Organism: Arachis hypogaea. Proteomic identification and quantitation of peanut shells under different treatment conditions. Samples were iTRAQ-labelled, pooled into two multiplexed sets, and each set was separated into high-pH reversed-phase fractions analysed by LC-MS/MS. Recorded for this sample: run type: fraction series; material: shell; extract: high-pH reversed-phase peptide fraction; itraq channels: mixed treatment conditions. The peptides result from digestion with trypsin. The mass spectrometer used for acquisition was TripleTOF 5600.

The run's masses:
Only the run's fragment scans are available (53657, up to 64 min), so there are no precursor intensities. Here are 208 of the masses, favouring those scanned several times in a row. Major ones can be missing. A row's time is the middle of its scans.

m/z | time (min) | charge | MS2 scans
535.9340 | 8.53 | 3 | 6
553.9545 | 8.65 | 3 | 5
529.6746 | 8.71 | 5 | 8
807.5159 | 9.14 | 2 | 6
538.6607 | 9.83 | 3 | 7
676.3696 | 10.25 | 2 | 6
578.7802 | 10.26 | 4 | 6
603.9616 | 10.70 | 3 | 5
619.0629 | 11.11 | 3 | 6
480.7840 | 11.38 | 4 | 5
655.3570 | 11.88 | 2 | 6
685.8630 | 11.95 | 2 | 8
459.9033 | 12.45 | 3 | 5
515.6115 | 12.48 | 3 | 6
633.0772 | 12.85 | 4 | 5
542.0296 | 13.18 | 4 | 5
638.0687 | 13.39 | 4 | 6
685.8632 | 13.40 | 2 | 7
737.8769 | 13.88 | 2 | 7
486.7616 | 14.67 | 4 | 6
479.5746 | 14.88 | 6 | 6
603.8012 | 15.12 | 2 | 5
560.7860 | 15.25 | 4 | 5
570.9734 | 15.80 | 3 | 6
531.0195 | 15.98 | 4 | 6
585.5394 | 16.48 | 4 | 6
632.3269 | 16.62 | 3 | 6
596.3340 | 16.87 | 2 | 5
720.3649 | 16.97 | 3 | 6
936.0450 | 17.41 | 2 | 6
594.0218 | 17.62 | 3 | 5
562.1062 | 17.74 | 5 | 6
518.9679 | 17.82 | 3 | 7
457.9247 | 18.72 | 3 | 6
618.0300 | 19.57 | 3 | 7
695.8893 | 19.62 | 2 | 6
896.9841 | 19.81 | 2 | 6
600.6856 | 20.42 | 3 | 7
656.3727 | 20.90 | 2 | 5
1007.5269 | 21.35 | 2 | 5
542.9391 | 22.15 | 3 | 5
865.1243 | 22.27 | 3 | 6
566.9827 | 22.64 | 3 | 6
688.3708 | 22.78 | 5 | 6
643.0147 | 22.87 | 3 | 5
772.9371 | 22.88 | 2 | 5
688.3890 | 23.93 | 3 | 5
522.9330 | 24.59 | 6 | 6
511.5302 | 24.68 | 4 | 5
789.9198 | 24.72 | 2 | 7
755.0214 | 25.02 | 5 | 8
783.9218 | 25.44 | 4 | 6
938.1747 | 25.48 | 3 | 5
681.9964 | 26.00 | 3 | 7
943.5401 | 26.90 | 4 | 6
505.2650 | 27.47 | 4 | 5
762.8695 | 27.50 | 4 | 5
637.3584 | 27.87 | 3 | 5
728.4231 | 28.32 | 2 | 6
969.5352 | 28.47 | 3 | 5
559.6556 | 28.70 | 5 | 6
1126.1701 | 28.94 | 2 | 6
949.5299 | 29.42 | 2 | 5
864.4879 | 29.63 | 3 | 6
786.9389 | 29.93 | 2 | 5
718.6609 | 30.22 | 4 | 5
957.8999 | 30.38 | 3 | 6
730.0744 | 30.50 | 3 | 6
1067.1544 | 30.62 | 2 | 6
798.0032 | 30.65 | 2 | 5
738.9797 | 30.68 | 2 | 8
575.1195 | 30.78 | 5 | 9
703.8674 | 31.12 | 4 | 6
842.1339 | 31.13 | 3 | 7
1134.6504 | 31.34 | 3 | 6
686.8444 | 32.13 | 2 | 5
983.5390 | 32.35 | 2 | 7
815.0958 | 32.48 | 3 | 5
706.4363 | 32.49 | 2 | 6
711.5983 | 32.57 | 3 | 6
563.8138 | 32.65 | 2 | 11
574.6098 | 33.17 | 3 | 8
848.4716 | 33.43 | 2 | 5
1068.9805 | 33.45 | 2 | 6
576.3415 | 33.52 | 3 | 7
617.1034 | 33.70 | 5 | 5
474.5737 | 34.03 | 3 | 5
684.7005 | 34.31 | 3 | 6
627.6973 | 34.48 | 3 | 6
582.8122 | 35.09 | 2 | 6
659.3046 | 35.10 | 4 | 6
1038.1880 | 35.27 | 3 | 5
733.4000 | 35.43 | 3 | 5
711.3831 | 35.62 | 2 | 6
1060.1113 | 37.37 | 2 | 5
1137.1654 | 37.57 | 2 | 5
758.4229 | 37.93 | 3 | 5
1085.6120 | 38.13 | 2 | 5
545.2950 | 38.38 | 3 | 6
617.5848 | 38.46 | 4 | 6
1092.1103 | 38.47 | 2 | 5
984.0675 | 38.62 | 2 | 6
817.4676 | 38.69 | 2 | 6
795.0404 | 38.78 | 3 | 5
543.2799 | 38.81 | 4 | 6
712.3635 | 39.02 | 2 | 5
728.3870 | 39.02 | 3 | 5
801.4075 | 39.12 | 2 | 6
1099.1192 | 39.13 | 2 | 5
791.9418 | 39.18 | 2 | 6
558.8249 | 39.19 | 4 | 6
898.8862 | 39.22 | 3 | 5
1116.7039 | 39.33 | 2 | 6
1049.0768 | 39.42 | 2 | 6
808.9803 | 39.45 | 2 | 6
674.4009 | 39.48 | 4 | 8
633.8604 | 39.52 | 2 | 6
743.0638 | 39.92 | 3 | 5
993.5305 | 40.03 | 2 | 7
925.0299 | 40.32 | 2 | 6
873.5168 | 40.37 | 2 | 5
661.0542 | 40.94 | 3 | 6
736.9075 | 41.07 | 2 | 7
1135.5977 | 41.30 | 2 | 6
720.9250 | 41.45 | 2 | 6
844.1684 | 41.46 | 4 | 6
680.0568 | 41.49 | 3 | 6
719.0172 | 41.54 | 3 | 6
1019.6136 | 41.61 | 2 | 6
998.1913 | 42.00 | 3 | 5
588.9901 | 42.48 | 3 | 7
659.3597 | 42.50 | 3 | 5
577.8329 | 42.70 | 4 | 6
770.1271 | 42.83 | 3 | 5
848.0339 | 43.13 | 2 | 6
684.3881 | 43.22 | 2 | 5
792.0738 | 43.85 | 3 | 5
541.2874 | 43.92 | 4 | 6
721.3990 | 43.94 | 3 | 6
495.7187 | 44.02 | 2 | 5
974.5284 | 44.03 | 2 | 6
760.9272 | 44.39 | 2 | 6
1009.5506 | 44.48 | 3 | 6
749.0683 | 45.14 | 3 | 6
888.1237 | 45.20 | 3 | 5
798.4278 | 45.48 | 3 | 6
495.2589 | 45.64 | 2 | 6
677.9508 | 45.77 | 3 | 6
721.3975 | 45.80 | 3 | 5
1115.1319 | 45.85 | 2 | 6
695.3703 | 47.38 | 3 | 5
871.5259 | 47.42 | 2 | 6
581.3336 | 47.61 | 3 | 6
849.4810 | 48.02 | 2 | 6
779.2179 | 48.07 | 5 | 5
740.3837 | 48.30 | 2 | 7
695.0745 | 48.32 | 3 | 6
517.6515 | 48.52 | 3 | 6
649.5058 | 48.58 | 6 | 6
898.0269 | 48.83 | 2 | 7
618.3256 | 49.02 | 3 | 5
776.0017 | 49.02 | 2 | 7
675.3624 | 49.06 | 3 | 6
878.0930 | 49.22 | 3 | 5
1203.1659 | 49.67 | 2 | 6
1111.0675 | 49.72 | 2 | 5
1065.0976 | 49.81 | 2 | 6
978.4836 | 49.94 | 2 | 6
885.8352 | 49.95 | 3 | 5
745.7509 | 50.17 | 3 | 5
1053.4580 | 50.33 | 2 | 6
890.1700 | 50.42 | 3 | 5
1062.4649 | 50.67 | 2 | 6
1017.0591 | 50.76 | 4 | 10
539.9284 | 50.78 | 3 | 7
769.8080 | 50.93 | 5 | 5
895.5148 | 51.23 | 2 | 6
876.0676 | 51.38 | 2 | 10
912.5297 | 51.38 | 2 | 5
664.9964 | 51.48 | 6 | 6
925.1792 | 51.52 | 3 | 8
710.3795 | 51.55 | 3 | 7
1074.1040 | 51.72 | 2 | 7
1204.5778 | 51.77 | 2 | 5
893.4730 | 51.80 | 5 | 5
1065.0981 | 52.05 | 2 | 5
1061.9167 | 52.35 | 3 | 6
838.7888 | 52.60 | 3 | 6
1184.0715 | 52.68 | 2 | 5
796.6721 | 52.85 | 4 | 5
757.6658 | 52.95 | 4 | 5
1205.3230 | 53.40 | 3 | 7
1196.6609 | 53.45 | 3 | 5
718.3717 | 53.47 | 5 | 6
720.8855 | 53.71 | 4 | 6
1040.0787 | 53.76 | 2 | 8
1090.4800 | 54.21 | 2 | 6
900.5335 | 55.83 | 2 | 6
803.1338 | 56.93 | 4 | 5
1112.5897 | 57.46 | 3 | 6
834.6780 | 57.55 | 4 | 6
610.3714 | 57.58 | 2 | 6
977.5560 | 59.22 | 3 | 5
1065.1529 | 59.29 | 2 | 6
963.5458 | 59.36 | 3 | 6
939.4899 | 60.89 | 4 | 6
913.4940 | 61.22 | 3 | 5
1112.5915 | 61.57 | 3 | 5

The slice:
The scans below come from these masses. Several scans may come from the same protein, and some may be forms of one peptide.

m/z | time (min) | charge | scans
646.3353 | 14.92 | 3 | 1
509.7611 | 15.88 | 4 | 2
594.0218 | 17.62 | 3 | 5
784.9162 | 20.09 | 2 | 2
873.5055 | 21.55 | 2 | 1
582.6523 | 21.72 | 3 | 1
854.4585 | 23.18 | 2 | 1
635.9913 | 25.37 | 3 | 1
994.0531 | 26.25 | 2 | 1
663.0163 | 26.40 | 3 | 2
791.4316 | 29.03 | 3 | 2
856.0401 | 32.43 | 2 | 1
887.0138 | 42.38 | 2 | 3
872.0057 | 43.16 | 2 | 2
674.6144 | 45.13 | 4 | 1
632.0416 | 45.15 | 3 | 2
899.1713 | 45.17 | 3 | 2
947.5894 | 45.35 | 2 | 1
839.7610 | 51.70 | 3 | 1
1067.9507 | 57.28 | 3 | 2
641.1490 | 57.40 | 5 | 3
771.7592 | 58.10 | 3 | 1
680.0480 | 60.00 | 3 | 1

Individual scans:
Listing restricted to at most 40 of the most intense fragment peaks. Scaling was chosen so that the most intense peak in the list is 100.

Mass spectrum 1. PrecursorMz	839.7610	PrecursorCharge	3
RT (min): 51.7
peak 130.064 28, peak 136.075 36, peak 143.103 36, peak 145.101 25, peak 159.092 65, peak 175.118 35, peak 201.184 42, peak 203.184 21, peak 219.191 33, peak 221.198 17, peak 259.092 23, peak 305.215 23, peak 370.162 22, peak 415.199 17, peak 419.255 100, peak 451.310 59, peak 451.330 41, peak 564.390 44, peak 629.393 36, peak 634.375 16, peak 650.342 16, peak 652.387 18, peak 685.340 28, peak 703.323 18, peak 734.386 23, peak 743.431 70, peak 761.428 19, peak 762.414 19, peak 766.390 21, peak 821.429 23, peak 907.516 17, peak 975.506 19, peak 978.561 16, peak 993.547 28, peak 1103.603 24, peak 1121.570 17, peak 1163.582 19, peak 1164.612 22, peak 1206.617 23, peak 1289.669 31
Candidates, best first: {"[iTRAQ8plex]-ESSTGTWTTVWTDGLTSLDR": 0.55}
From: Ribulose bisphosphate carboxylase large chain (Ahy_B02g059664, A0A445AH34), if the peptide is right
Ion assignments: 175.118 y(1), 761.428 y(7), 1163.582 y(10), 766.390 b(5), 159.092 imm W, 305.215 tag ion

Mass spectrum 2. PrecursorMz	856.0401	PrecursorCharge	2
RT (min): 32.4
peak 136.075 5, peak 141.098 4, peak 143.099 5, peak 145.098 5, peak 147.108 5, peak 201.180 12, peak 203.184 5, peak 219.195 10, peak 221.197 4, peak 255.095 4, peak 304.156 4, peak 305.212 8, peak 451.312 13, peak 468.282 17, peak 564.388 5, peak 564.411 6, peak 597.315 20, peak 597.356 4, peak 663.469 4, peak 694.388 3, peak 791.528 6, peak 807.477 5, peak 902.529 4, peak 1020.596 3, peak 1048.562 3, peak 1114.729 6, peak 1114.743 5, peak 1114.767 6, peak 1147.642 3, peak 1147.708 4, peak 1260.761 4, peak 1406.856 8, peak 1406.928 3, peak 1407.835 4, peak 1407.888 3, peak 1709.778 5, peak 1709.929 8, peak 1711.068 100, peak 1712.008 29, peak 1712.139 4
Candidates, best first: {"[iTRAQ8plex]-YEPILGAVIK[iTRAQ8plex]": 0.99}
From: CCR4-NOT transcription complex subunit (Ahy_A02g009473, A0A445EHC9)
Ion assignments: 451.312 y(1), 564.411 y(2), 663.469 y(3), 791.528 y(5), 1114.743 y(8), 468.282 b(1), 597.315 b(2), 1260.761 b(9), 902.529 b(5)-H2O, 1711.068 prec, 136.075 imm Y, 305.212 tag ion

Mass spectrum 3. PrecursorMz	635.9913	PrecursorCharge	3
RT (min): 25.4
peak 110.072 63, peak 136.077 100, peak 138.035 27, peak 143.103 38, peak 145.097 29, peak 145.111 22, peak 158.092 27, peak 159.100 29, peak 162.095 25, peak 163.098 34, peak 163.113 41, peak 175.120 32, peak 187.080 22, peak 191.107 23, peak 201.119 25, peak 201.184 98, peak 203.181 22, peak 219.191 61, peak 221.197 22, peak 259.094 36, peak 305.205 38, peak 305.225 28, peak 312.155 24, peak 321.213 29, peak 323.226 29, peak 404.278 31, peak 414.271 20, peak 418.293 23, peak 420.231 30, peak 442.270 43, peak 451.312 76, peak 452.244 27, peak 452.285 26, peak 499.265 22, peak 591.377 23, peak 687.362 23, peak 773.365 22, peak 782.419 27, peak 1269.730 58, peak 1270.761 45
Candidates, best first: {"[iTRAQ8plex]-HYTSLEVASEYFR": 0.60}
From: Imidazole glycerol phosphate synthase hisHF (Ahy_A07g031270, A0A445C3F2), if the peptide is right
Ion assignments: 175.120 y(1), 442.270 b(1), 158.092 y(1)-NH3, 414.271 a(1), 110.072 imm H, 136.077 imm Y

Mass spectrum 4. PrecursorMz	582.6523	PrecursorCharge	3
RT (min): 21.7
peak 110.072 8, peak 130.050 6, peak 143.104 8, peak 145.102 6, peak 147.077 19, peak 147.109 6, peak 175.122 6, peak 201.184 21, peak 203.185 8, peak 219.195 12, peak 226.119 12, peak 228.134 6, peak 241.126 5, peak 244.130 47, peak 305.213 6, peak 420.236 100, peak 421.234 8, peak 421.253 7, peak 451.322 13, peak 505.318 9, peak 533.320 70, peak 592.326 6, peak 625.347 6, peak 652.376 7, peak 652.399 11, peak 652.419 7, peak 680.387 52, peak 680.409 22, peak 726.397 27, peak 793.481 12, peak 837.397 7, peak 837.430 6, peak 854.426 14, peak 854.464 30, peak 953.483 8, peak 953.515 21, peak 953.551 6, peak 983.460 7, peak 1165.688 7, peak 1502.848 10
Candidates, best first: {"[iTRAQ8plex]-DIFIVQTRPQPQ": 0.99}
From: CBM20 domain-containing protein (Ahy_B09g099418, A0A444XTP1)
Ion assignments: 147.077 y(1), 244.130 y(2), 625.347 y(5), 726.397 y(6), 854.464 y(7), 953.515 y(8), 420.236 b(1), 533.320 b(2), 680.387 b(3), 793.481 b(4), 1502.848 b(10), 130.050 y(1)-NH3, 226.119 y(2)-H2O, 837.430 y(7)-NH3, 652.399 a(3), 228.134 VQ internal, 305.213 tag ion

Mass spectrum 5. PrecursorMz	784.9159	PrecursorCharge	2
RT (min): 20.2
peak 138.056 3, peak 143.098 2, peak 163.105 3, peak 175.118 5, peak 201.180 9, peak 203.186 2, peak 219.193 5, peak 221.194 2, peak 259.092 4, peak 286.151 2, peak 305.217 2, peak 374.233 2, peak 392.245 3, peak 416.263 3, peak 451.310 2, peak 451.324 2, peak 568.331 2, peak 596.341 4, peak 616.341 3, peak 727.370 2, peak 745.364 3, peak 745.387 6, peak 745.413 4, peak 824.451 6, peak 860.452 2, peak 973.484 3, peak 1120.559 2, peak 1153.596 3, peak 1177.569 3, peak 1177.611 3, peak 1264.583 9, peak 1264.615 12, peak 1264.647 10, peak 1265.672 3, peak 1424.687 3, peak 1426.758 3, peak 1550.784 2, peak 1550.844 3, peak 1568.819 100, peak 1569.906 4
Candidates, best first: {"[iTRAQ8plex]-SGFIDEAELQR": 0.99}
From: EF-hand domain-containing protein (Ahy_A08g039506, A0A445BWZ3)
Ion assignments: 175.118 y(1), 416.263 y(3), 616.341 y(5), 745.387 y(6), 973.484 y(8), 1120.559 y(9), 1177.569 y(10), 392.245 b(1), 596.341 b(3), 824.451 b(5), 286.151 y(2)-NH3, 727.370 y(6)-H2O, 568.331 a(3), 1568.819 prec

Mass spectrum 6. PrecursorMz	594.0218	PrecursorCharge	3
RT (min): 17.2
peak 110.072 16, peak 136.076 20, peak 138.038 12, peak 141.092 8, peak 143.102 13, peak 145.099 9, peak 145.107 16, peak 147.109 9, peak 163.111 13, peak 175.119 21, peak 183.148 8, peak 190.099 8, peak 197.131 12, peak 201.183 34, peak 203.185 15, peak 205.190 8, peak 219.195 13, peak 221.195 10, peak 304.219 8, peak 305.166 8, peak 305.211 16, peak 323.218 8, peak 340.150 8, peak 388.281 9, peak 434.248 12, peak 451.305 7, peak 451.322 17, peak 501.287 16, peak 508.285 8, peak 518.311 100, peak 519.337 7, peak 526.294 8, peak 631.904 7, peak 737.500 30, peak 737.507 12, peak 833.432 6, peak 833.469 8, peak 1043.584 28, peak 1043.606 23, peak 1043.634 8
Candidates, best first: {"[iTRAQ8plex]-K[iTRAQ8plex]PLTVDPVFR": 0.85}
From: CBM20 domain-containing protein (Ahy_B09g099418, A0A444XTP1)
Ion assignments: 175.119 y(1), 518.311 y(4), 1043.584 y(9), 737.507 b(1), 631.904 b(6)²⁺, 305.166 y(2)-NH3, 501.287 y(4)-NH3, 305.211 tag ion

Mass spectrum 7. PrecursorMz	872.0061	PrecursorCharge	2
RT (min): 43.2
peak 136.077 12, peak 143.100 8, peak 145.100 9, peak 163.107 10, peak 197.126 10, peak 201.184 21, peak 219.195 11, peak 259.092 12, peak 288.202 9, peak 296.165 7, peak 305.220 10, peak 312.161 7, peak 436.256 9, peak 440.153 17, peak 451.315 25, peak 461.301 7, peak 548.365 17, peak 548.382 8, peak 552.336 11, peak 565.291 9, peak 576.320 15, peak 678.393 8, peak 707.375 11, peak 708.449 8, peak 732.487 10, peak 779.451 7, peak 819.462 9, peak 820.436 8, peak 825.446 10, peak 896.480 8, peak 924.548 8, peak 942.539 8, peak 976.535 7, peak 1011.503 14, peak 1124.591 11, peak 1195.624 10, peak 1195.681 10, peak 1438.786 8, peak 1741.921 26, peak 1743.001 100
Candidates, best first: {"[iTRAQ8plex]-MELFADIAPK[iTRAQ8plex]": 0.99}
From: peptidylprolyl isomerase (Ahy_A08g040564, A0A445BZM0)
Ion assignments: 451.315 y(1), 548.365 y(2), 732.487 y(4), 436.256 b(1), 565.291 b(2), 825.446 b(4), 896.480 b(5), 1011.503 b(6), 1124.591 b(7), 1195.624 b(8)

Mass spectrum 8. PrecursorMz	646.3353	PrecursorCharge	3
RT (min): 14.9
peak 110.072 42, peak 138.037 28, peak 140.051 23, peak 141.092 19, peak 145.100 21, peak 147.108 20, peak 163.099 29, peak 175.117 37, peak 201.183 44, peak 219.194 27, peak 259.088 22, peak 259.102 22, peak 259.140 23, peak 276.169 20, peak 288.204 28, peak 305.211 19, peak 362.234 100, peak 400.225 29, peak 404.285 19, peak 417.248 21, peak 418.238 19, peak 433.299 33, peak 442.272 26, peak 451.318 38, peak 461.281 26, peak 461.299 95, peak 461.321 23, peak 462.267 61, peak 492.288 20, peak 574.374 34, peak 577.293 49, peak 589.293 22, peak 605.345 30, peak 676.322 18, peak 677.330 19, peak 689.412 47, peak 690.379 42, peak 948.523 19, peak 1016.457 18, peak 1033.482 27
Candidates, best first: {"[iTRAQ8plex]-GVIDSQNNDLDSVTR": 0.99}
From: CCR4-NOT transcription complex subunit (Ahy_A02g009473, A0A445EHC9)
Ion assignments: 175.117 y(1), 276.169 y(2), 462.267 y(4), 577.293 y(5), 690.379 y(6), 1033.482 y(9), 362.234 b(1), 461.299 b(2), 689.412 b(4), 259.140 y(2)-NH3, 1016.457 y(9)-NH3, 433.299 a(2), 305.211 tag ion

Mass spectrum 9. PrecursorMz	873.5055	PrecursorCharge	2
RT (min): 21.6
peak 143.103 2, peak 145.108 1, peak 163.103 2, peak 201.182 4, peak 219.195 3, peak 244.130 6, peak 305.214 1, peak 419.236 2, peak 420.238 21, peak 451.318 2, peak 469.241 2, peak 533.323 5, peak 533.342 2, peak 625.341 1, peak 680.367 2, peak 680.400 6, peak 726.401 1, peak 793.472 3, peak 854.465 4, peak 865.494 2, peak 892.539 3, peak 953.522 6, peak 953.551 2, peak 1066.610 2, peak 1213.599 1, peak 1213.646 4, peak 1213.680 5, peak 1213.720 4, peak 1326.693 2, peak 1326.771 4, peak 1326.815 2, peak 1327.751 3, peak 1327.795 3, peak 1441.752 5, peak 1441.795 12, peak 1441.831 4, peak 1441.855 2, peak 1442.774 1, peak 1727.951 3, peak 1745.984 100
Same neutral mass as scan 4, in a different charge state and at about the same time. Recurring here: that scan's b(2), b(3), b(4), y(2), y(5), y(6), y(7) and y(8).
Candidates, best first: {"[iTRAQ8plex]-DIFIVQTRPQPQ": 0.99}
From: CBM20 domain-containing protein (Ahy_B09g099418, A0A444XTP1)
Ion assignments: 244.130 y(2), 469.241 y(4), 625.341 y(5), 726.401 y(6), 854.465 y(7), 953.522 y(8), 1066.610 y(9), 1213.680 y(10), 1326.771 y(11), 420.238 b(1), 533.323 b(2), 680.400 b(3), 793.472 b(4), 892.539 b(5), 1745.984 prec, 305.214 tag ion

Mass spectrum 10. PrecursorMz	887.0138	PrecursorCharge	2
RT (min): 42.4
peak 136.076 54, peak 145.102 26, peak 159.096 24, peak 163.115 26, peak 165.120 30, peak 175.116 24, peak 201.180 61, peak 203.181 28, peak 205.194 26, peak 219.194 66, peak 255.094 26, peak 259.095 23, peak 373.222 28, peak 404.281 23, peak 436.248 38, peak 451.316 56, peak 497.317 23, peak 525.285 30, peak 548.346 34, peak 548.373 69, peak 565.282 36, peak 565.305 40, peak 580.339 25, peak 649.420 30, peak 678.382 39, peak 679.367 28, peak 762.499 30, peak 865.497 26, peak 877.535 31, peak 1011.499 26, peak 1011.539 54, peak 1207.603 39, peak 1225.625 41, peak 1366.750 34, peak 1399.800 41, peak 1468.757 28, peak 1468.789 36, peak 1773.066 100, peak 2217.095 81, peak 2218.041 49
Candidates, best first: {"[iTRAQ8plex]-MELFADITPK[iTRAQ8plex]": 0.99}
From: a variant or close relative of peptidylprolyl isomerase (Ahy_A08g040564, A0A445BZM0)
Ion assignments: 451.316 y(1), 548.373 y(2), 649.420 y(3), 762.499 y(4), 877.535 y(5), 436.248 b(1), 565.305 b(2), 678.382 b(3), 1011.499 b(6), 1225.625 b(8)

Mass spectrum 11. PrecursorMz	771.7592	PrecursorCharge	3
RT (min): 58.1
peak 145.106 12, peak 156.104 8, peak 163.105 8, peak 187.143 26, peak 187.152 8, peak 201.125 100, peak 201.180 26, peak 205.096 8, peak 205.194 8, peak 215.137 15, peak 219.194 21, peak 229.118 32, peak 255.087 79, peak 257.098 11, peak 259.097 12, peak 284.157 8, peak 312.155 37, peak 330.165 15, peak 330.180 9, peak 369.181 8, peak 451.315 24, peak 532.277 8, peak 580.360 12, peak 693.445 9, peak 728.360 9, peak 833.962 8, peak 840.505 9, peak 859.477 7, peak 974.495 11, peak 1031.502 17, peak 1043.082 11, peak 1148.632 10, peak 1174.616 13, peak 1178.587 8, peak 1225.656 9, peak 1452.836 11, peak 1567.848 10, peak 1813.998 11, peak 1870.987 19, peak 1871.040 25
Candidates, best first: {"DITLGFVDLLRDDFIEK[iTRAQ8plex]": 0.99}
From: Ribulose bisphosphate carboxylase large chain (Ahy_B02g059664, A0A445AH34)
Ion assignments: 451.315 y(1), 580.360 y(2), 693.445 y(3), 840.505 y(4), 1452.836 y(9), 1567.848 y(10), 833.962 y(11)²⁺, 1813.998 y(12), 1871.040 y(13), 1043.082 y(15)²⁺, 229.118 b(2), 330.165 b(3), 312.155 b(3)-H2O, 201.125 a(2), 187.143 IT-CO internal, 205.096 GF internal, 215.137 IT internal

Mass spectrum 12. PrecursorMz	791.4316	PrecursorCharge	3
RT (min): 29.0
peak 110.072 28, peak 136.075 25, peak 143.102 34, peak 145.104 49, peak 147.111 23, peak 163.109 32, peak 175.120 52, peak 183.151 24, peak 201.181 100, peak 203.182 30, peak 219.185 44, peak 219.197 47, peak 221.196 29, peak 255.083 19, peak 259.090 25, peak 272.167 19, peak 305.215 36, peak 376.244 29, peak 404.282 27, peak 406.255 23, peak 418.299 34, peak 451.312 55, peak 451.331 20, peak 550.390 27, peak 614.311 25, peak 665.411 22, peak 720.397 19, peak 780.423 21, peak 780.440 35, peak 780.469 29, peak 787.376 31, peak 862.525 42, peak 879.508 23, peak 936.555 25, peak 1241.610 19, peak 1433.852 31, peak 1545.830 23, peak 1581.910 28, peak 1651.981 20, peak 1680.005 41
Candidates, best first: {"[iTRAQ8plex]-AFSVAVGLGQVNSNGDTK[iTRAQ8plex]": 0.90}
From: Uncharacterized protein (Ahy_B01g055337, A0A445AVY8)
Ion assignments: 451.312 y(1), 376.244 b(1), 780.469 b(5), 879.508 b(6), 936.555 b(7)

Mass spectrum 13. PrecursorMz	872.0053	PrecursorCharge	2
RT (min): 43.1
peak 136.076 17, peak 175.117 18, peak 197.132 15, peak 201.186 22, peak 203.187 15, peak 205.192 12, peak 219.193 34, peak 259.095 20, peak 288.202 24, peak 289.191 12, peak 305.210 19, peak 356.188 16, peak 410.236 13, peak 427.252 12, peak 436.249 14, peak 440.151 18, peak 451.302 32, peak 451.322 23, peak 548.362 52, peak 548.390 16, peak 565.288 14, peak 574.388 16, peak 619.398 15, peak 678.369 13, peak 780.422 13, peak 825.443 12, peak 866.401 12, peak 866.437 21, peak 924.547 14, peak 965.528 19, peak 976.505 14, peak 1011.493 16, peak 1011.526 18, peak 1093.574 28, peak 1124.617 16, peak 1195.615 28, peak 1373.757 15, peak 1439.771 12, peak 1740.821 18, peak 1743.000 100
The same precursor as scan 7 and at about the same time. Recurring here: scan 7's b(1), b(2), b(4), b(6), b(8), y(1) and y(2).
Candidates, best first: {"[iTRAQ8plex]-MELFADIAPK[iTRAQ8plex]": 0.99}
From: peptidylprolyl isomerase (Ahy_A08g040564, A0A445BZM0)
Ion assignments: 451.322 y(1), 548.362 y(2), 619.398 y(3), 436.249 b(1), 565.288 b(2), 678.369 b(3), 825.443 b(4), 1011.526 b(6), 1195.615 b(8), 305.210 tag ion

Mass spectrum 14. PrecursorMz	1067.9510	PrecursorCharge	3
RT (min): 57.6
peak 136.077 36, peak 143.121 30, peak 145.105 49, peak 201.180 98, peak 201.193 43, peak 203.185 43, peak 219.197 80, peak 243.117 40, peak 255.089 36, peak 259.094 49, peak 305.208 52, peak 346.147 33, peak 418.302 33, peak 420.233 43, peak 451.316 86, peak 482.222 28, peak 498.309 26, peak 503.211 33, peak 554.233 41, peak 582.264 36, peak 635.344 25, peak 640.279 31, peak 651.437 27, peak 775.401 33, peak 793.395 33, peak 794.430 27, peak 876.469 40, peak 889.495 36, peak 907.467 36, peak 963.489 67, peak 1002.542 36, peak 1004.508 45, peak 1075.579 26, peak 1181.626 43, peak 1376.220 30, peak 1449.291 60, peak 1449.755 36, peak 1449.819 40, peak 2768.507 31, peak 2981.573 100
Candidates, best first: {"[iTRAQ8plex]-LEGERDITLGFVDLLRDDFIEK[iTRAQ8plex]": 0.60}
From: Ribulose bisphosphate carboxylase large chain (Ahy_B02g059664, A0A445AH34), if the peptide is right
Ion assignments: 451.316 y(1), 889.495 b(5), 1181.626 b(18)²⁺, 1376.220 b(21)²⁺

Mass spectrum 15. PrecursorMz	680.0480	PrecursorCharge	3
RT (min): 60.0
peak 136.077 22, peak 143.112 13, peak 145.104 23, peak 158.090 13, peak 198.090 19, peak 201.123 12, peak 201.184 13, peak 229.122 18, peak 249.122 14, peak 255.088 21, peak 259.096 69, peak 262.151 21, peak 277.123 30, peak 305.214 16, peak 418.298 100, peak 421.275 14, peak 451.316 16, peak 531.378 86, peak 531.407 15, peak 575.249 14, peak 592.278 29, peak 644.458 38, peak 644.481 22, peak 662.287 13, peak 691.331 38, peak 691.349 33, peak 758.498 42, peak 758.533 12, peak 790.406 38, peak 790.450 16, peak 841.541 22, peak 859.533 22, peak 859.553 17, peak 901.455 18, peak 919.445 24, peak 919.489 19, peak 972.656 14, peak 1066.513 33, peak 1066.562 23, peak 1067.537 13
Candidates, best first: {"[iTRAQ8plex]-LLINTLFEVVNSESR": 0.99}
From: AAA+ ATPase domain-containing protein (Ahy_A08g041238, A0A445C241)
Ion assignments: 262.151 y(2), 592.278 y(5), 691.331 y(6), 790.406 y(7), 919.445 y(8), 1066.513 y(9), 418.298 b(1), 531.378 b(2), 644.458 b(3), 758.498 b(4), 859.553 b(5), 972.656 b(6), 158.090 y(1)-NH3, 575.249 y(5)-NH3, 901.455 y(8)-H2O, 841.541 b(5)-H2O, 305.214 tag ion

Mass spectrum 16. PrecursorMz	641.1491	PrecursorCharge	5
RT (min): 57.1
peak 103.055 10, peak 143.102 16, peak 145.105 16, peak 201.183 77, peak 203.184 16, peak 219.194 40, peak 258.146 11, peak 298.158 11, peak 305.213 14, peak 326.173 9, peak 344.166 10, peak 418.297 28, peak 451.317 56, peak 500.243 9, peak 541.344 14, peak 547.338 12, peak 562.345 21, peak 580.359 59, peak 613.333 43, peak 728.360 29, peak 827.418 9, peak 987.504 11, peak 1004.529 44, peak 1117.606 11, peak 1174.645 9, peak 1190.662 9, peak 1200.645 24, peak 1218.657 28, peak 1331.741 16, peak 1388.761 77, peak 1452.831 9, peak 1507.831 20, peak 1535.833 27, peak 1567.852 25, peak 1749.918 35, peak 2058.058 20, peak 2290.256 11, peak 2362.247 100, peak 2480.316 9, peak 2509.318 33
Relative to scan 11, the neutral mass is about 888.45 Da heavier. Recurring here: scan 11's y(1), y(2), y(9) and y(10).
Candidates, best first: {"[iTRAQ8plex]-LEGERDITLGFVDLLRDDFIEK[iTRAQ8plex]": 0.99}
From: Ribulose bisphosphate carboxylase large chain (Ahy_B02g059664, A0A445AH34)
Ion assignments: 451.317 y(1), 580.359 y(2), 1452.831 y(9), 1567.852 y(10), 418.297 b(1), 547.338 b(2), 1004.529 b(6), 1117.606 b(7), 1218.657 b(8), 1331.741 b(9), 1388.761 b(10), 1535.833 b(11), 1749.918 b(13), 2362.247 b(18), 2509.318 b(19), 562.345 y(2)-H2O, 987.504 b(6)-NH3, 1200.645 b(8)-H2O, 1190.662 a(8), 1507.831 a(11), 500.243 LRDD internal, 305.213 tag ion

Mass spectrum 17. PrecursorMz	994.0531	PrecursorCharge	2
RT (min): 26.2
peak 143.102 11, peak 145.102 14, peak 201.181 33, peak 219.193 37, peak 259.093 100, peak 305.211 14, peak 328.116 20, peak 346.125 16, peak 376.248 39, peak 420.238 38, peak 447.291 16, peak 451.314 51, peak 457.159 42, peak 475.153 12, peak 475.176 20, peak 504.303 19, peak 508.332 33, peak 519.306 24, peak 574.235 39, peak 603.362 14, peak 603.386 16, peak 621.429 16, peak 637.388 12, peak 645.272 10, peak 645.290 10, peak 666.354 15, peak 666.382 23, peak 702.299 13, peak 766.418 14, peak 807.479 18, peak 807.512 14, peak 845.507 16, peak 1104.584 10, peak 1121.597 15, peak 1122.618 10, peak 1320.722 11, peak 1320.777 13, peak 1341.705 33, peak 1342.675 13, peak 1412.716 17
Candidates, best first: {"[iTRAQ8plex]-AAGVLENFDEGEK[iTRAQ8plex]": 0.99}
From: NADH-ubiquinone reductase complex 1 MLRQ subunit (Ahy_A05g022368, A0A445D0J2)
Ion assignments: 451.314 y(1), 637.388 y(3), 766.418 y(4), 376.248 b(1), 447.291 b(2), 504.303 b(3), 603.386 b(4), 845.507 b(6), 305.211 tag ion

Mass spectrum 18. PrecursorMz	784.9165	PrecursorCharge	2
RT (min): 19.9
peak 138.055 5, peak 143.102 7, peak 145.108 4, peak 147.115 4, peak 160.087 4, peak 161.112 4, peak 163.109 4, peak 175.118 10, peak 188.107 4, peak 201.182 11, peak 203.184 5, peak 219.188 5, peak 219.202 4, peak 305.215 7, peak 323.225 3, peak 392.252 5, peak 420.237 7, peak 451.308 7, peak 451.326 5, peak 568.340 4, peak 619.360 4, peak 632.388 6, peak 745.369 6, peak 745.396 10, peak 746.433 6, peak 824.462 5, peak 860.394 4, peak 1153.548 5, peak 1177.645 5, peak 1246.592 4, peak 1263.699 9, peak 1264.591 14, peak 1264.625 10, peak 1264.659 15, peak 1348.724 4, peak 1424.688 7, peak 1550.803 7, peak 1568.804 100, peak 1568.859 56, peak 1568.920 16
The same precursor as scan 5 and at about the same time. Recurring here: scan 5's b(1), b(5), y(1) and y(6).
Candidates, best first: {"[iTRAQ8plex]-SGFIDEAELQR": 0.90}
From: EF-hand domain-containing protein (Ahy_A08g039506, A0A445BWZ3)
Ion assignments: 175.118 y(1), 745.396 y(6), 860.394 y(7), 392.252 b(1), 824.462 b(5), 1153.548 b(8), 568.340 a(3), 305.215 tag ion

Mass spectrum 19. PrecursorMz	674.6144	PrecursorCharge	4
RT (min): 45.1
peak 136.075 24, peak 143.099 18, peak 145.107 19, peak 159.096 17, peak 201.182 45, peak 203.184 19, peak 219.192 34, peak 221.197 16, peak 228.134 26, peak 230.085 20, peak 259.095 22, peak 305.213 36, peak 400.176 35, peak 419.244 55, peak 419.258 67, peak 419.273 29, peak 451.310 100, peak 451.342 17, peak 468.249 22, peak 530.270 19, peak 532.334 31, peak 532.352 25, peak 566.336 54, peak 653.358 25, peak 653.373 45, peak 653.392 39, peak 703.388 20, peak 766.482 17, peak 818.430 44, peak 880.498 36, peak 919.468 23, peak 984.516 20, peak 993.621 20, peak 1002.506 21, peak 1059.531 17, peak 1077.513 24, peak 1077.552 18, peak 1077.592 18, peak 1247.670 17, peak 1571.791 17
Candidates, best first: {"[iTRAQ8plex]-NIGNDTTGLGLNDILNLSDK[iTRAQ8plex]": 0.99}
From: Uncharacterized protein (Ahy_B06g080848, A0A444YJA2)
Ion assignments: 451.310 y(1), 566.336 y(2), 653.373 y(3), 880.498 y(5), 419.258 b(1), 532.334 b(2), 703.388 b(4), 818.430 b(5), 919.468 b(6), 1077.552 b(8), 1247.670 b(10), 1002.506 b(7)-H2O, 1059.531 b(8)-H2O, 1571.791 b(13)-H2O, 228.134 LN internal

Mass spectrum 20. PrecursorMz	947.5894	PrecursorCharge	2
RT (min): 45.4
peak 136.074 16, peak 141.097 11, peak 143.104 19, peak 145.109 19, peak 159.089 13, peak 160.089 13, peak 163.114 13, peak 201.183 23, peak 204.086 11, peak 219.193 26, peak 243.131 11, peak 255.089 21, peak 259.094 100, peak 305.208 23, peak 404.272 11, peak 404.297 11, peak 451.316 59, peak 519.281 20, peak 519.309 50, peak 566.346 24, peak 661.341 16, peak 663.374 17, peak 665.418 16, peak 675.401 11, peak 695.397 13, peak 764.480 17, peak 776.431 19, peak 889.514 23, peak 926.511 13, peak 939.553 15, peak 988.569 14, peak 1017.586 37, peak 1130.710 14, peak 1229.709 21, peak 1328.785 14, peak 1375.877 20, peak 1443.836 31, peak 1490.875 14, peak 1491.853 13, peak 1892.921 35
Candidates, best first: {"[iTRAQ8plex]-VDGSLLQLVVDK[iTRAQ8plex]": 0.99}
From: Pentatricopeptide repeat-containing protein (Ahy_A03g011735, A0A445DRL0)
Ion assignments: 451.316 y(1), 566.346 y(2), 665.418 y(3), 764.480 y(4), 1490.875 y(11), 519.309 b(2), 663.374 b(4), 776.431 b(5), 889.514 b(6), 1017.586 b(7), 1328.785 b(10), 1443.836 b(11)

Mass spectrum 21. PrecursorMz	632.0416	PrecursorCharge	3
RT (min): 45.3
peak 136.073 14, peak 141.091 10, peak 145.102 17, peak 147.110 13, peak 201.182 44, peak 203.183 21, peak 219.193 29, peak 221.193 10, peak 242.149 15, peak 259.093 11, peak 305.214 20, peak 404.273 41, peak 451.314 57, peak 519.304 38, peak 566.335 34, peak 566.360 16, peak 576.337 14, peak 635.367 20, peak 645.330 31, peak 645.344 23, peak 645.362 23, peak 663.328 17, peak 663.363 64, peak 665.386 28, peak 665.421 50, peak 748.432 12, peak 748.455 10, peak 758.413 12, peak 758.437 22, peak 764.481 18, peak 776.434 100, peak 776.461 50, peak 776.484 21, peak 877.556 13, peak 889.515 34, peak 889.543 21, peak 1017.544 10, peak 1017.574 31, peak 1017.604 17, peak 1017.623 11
Same neutral mass as scan 20, in a different charge state and at about the same time. Shared peaks include scan 20's b(2), b(4), b(5), b(7), y(1), y(2), y(3) and y(4).
Candidates, best first: {"[iTRAQ8plex]-VDGSLLQLVVDK[iTRAQ8plex]": 0.99}
From: Pentatricopeptide repeat-containing protein (Ahy_A03g011735, A0A445DRL0)
Ion assignments: 451.314 y(1), 566.335 y(2), 665.421 y(3), 764.481 y(4), 877.556 y(5), 404.273 b(1), 519.304 b(2), 576.337 b(3), 663.363 b(4), 776.434 b(5), 889.543 b(6), 1017.574 b(7), 645.344 b(4)-H2O, 758.437 b(5)-H2O, 242.149 LQ internal

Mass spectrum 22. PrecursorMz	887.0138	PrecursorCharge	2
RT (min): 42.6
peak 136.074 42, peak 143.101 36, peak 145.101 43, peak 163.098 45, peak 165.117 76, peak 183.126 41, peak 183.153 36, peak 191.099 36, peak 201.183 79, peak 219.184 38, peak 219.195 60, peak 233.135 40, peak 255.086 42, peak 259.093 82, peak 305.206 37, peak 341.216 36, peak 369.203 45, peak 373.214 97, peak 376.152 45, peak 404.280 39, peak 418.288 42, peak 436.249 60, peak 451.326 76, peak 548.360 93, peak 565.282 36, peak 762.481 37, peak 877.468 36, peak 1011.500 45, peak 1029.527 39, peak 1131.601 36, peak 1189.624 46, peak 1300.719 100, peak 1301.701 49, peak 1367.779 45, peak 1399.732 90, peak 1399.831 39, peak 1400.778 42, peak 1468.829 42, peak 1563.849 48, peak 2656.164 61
Same precursor as scan 10 and at about the same time. Recurring here: that scan's b(1), b(6) and y(1).
Candidates, best first: {"[iTRAQ8plex]-MELFADITPK[iTRAQ8plex]": 0.90}
From: a variant or close relative of peptidylprolyl isomerase (Ahy_A08g040564, A0A445BZM0)
Ion assignments: 451.326 y(1), 436.249 b(1), 1011.500 b(6)

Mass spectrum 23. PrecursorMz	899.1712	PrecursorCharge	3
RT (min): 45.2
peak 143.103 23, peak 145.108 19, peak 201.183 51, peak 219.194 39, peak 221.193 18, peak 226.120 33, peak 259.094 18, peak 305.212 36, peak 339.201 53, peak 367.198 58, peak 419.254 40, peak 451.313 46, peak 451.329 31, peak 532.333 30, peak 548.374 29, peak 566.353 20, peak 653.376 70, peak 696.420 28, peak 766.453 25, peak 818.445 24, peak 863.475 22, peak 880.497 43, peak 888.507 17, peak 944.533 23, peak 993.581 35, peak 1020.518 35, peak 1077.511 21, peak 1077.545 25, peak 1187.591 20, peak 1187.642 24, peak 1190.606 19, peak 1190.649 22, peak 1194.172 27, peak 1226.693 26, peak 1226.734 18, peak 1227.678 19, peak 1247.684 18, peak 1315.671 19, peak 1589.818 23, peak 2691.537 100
The same neutral mass as scan 19, in a different charge state and at about the same time. Recurring here: scan 19's b(1), b(2), b(5), b(8), y(1), y(3) and y(5).
Candidates, best first: {"[iTRAQ8plex]-NIGNDTTGLGLNDILNLSDK[iTRAQ8plex]": 0.99}
From: Uncharacterized protein (Ahy_B06g080848, A0A444YJA2)
Ion assignments: 451.313 y(1), 566.353 y(2), 653.376 y(3), 766.453 y(4), 880.497 y(5), 993.581 y(6), 419.254 b(1), 532.333 b(2), 818.445 b(5), 1020.518 b(7), 1077.545 b(8), 1190.649 b(9), 1589.818 b(13), 863.475 y(5)-NH3, 305.212 tag ion

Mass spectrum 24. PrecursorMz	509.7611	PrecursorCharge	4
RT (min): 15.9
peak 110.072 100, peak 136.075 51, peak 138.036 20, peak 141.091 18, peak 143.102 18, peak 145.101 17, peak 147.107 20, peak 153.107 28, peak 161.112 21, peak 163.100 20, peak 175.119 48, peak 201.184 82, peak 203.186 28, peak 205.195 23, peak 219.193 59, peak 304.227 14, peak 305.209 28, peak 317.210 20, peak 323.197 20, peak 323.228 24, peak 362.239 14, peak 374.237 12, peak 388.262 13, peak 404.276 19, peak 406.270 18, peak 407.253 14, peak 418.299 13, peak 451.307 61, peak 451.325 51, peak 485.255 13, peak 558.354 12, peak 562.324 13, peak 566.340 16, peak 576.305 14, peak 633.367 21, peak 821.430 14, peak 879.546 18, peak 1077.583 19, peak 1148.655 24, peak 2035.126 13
Candidates, best first: no reliable match

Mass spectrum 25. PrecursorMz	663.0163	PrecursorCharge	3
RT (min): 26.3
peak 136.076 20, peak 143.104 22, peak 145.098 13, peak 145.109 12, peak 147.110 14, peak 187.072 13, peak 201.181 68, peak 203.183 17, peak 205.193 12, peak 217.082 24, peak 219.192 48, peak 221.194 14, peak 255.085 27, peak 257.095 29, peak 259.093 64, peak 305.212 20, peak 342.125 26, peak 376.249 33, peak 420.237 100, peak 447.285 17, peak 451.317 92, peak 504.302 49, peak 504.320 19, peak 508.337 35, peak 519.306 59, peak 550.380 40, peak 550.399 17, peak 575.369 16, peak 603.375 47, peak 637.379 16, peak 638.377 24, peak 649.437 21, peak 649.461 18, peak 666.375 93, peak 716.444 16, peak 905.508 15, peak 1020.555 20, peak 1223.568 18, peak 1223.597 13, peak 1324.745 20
The same neutral mass as scan 17, at another charge and at about the same time. The peaks in common include that scan's b(1), b(2), b(3), b(4), y(1) and y(3).
Candidates, best first: {"[iTRAQ8plex]-AAGVLENFDEGEK[iTRAQ8plex]": 0.99}
From: NADH-ubiquinone reductase complex 1 MLRQ subunit (Ahy_A05g022368, A0A445D0J2)
Ion assignments: 451.317 y(1), 637.379 y(3), 376.249 b(1), 447.285 b(2), 504.302 b(3), 603.375 b(4), 305.212 tag ion

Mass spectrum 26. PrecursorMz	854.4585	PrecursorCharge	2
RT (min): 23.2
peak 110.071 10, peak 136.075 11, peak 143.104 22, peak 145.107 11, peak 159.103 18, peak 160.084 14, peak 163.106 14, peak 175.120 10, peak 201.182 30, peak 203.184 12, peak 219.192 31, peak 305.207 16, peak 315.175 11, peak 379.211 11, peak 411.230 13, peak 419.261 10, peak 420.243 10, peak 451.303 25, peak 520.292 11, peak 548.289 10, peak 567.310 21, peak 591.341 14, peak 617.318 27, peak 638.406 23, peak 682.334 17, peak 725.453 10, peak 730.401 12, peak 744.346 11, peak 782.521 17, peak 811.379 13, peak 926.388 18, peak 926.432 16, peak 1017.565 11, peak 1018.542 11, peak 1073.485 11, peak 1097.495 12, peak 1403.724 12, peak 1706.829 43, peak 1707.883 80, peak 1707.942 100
Candidates, best first: {"[iTRAQ8plex]-FDDEN[Deamidated]FIAK[iTRAQ8plex]": 0.60, "[iTRAQ8plex]-FDDENFIAK[iTRAQ8plex] as its M+1 isotope": 0.05}
From: peptidylprolyl isomerase (Ahy_A08g040564, A0A445BZM0), if the peptide is right
Ion assignments, assuming the first: 782.521 y(4), 567.310 b(2), 682.334 b(3), 811.379 b(4), 926.388 b(5), 1073.485 b(6)

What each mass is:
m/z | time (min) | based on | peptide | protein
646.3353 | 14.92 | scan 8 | [iTRAQ8plex]-GVIDSQNNDLDSVTR | CCR4-NOT transcription complex subunit (A0A445EHC9)
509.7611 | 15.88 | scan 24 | no label | -
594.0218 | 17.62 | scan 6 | [iTRAQ8plex]-K[iTRAQ8plex]PLTVDPVFR | CBM20 domain-containing protein (A0A444XTP1)
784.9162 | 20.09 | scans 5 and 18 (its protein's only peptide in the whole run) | [iTRAQ8plex]-SGFIDEAELQR | EF-hand domain-containing protein (A0A445BWZ3) (rests on one peptide)
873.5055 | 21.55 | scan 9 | [iTRAQ8plex]-DIFIVQTRPQPQ | CBM20 domain-containing protein (A0A444XTP1)
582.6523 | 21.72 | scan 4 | [iTRAQ8plex]-DIFIVQTRPQPQ | CBM20 domain-containing protein (A0A444XTP1)
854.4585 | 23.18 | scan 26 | [iTRAQ8plex]-FDDEN[Deamidated]FIAK[iTRAQ8plex] (uncertain) | peptidylprolyl isomerase (A0A445BZM0), if the peptide is right
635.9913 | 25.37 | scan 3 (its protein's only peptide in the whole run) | [iTRAQ8plex]-HYTSLEVASEYFR (uncertain) | Imidazole glycerol phosphate synthase hisHF (A0A445C3F2), if the peptide is right (rests on one peptide)
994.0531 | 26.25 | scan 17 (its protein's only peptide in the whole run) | [iTRAQ8plex]-AAGVLENFDEGEK[iTRAQ8plex] | NADH-ubiquinone reductase complex 1 MLRQ subunit (A0A445D0J2) (rests on one peptide)
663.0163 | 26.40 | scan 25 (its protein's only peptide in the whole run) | [iTRAQ8plex]-AAGVLENFDEGEK[iTRAQ8plex] | NADH-ubiquinone reductase complex 1 MLRQ subunit (A0A445D0J2) (rests on one peptide)
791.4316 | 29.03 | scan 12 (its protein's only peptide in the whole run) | [iTRAQ8plex]-AFSVAVGLGQVNSNGDTK[iTRAQ8plex] | Uncharacterized protein (A0A445AVY8) (rests on one peptide)
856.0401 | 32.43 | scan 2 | [iTRAQ8plex]-YEPILGAVIK[iTRAQ8plex] | CCR4-NOT transcription complex subunit (A0A445EHC9)
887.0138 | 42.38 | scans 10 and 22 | [iTRAQ8plex]-MELFADITPK[iTRAQ8plex] | a variant or close relative of peptidylprolyl isomerase (A0A445BZM0)
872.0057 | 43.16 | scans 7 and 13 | [iTRAQ8plex]-MELFADIAPK[iTRAQ8plex] | peptidylprolyl isomerase (A0A445BZM0)
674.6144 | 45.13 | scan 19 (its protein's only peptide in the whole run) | [iTRAQ8plex]-NIGNDTTGLGLNDILNLSDK[iTRAQ8plex] | Uncharacterized protein (A0A444YJA2) (rests on one peptide)
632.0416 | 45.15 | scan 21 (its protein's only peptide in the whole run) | [iTRAQ8plex]-VDGSLLQLVVDK[iTRAQ8plex] | Pentatricopeptide repeat-containing protein (A0A445DRL0) (rests on one peptide)
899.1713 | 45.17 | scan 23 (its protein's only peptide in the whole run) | [iTRAQ8plex]-NIGNDTTGLGLNDILNLSDK[iTRAQ8plex] | Uncharacterized protein (A0A444YJA2) (rests on one peptide)
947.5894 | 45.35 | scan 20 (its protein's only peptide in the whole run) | [iTRAQ8plex]-VDGSLLQLVVDK[iTRAQ8plex] | Pentatricopeptide repeat-containing protein (A0A445DRL0) (rests on one peptide)
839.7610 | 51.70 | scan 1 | [iTRAQ8plex]-ESSTGTWTTVWTDGLTSLDR (uncertain) | Ribulose bisphosphate carboxylase large chain (A0A445AH34), if the peptide is right
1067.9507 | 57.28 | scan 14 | [iTRAQ8plex]-LEGERDITLGFVDLLRDDFIEK[iTRAQ8plex] (uncertain) | Ribulose bisphosphate carboxylase large chain (A0A445AH34), if the peptide is right
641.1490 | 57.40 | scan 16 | [iTRAQ8plex]-LEGERDITLGFVDLLRDDFIEK[iTRAQ8plex] | Ribulose bisphosphate carboxylase large chain (A0A445AH34)
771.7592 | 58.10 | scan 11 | DITLGFVDLLRDDFIEK[iTRAQ8plex] | Ribulose bisphosphate carboxylase large chain (A0A445AH34)
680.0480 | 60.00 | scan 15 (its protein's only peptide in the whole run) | [iTRAQ8plex]-LLINTLFEVVNSESR | AAA+ ATPase domain-containing protein (A0A445C241) (rests on one peptide)

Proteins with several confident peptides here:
- Scans 2 and 8: 2 peptides of CCR4-NOT transcription complex subunit (Ahy_A02g009473, A0A445EHC9). These scans cover residues 79-88 and 523-537 of its 2411 residues.
- Scans 4, 6 and 9: 2 peptides of CBM20 domain-containing protein (Ahy_B09g099418, A0A444XTP1). These scans cover residues 1170-1179 and 1211-1222 of its 1222 residues.
- Scans 7, 10, 13 and 22: 2 peptides of peptidylprolyl isomerase (Ahy_A08g040564, A0A445BZM0) or of its close relatives. Scan 26 may belong here too.
- Scans 11 and 16: 2 peptides of Ribulose bisphosphate carboxylase large chain (Ahy_B02g059664, A0A445AH34). These scans cover residues 342-363 of its 482 residues. Scans 1 and 14 may belong here too.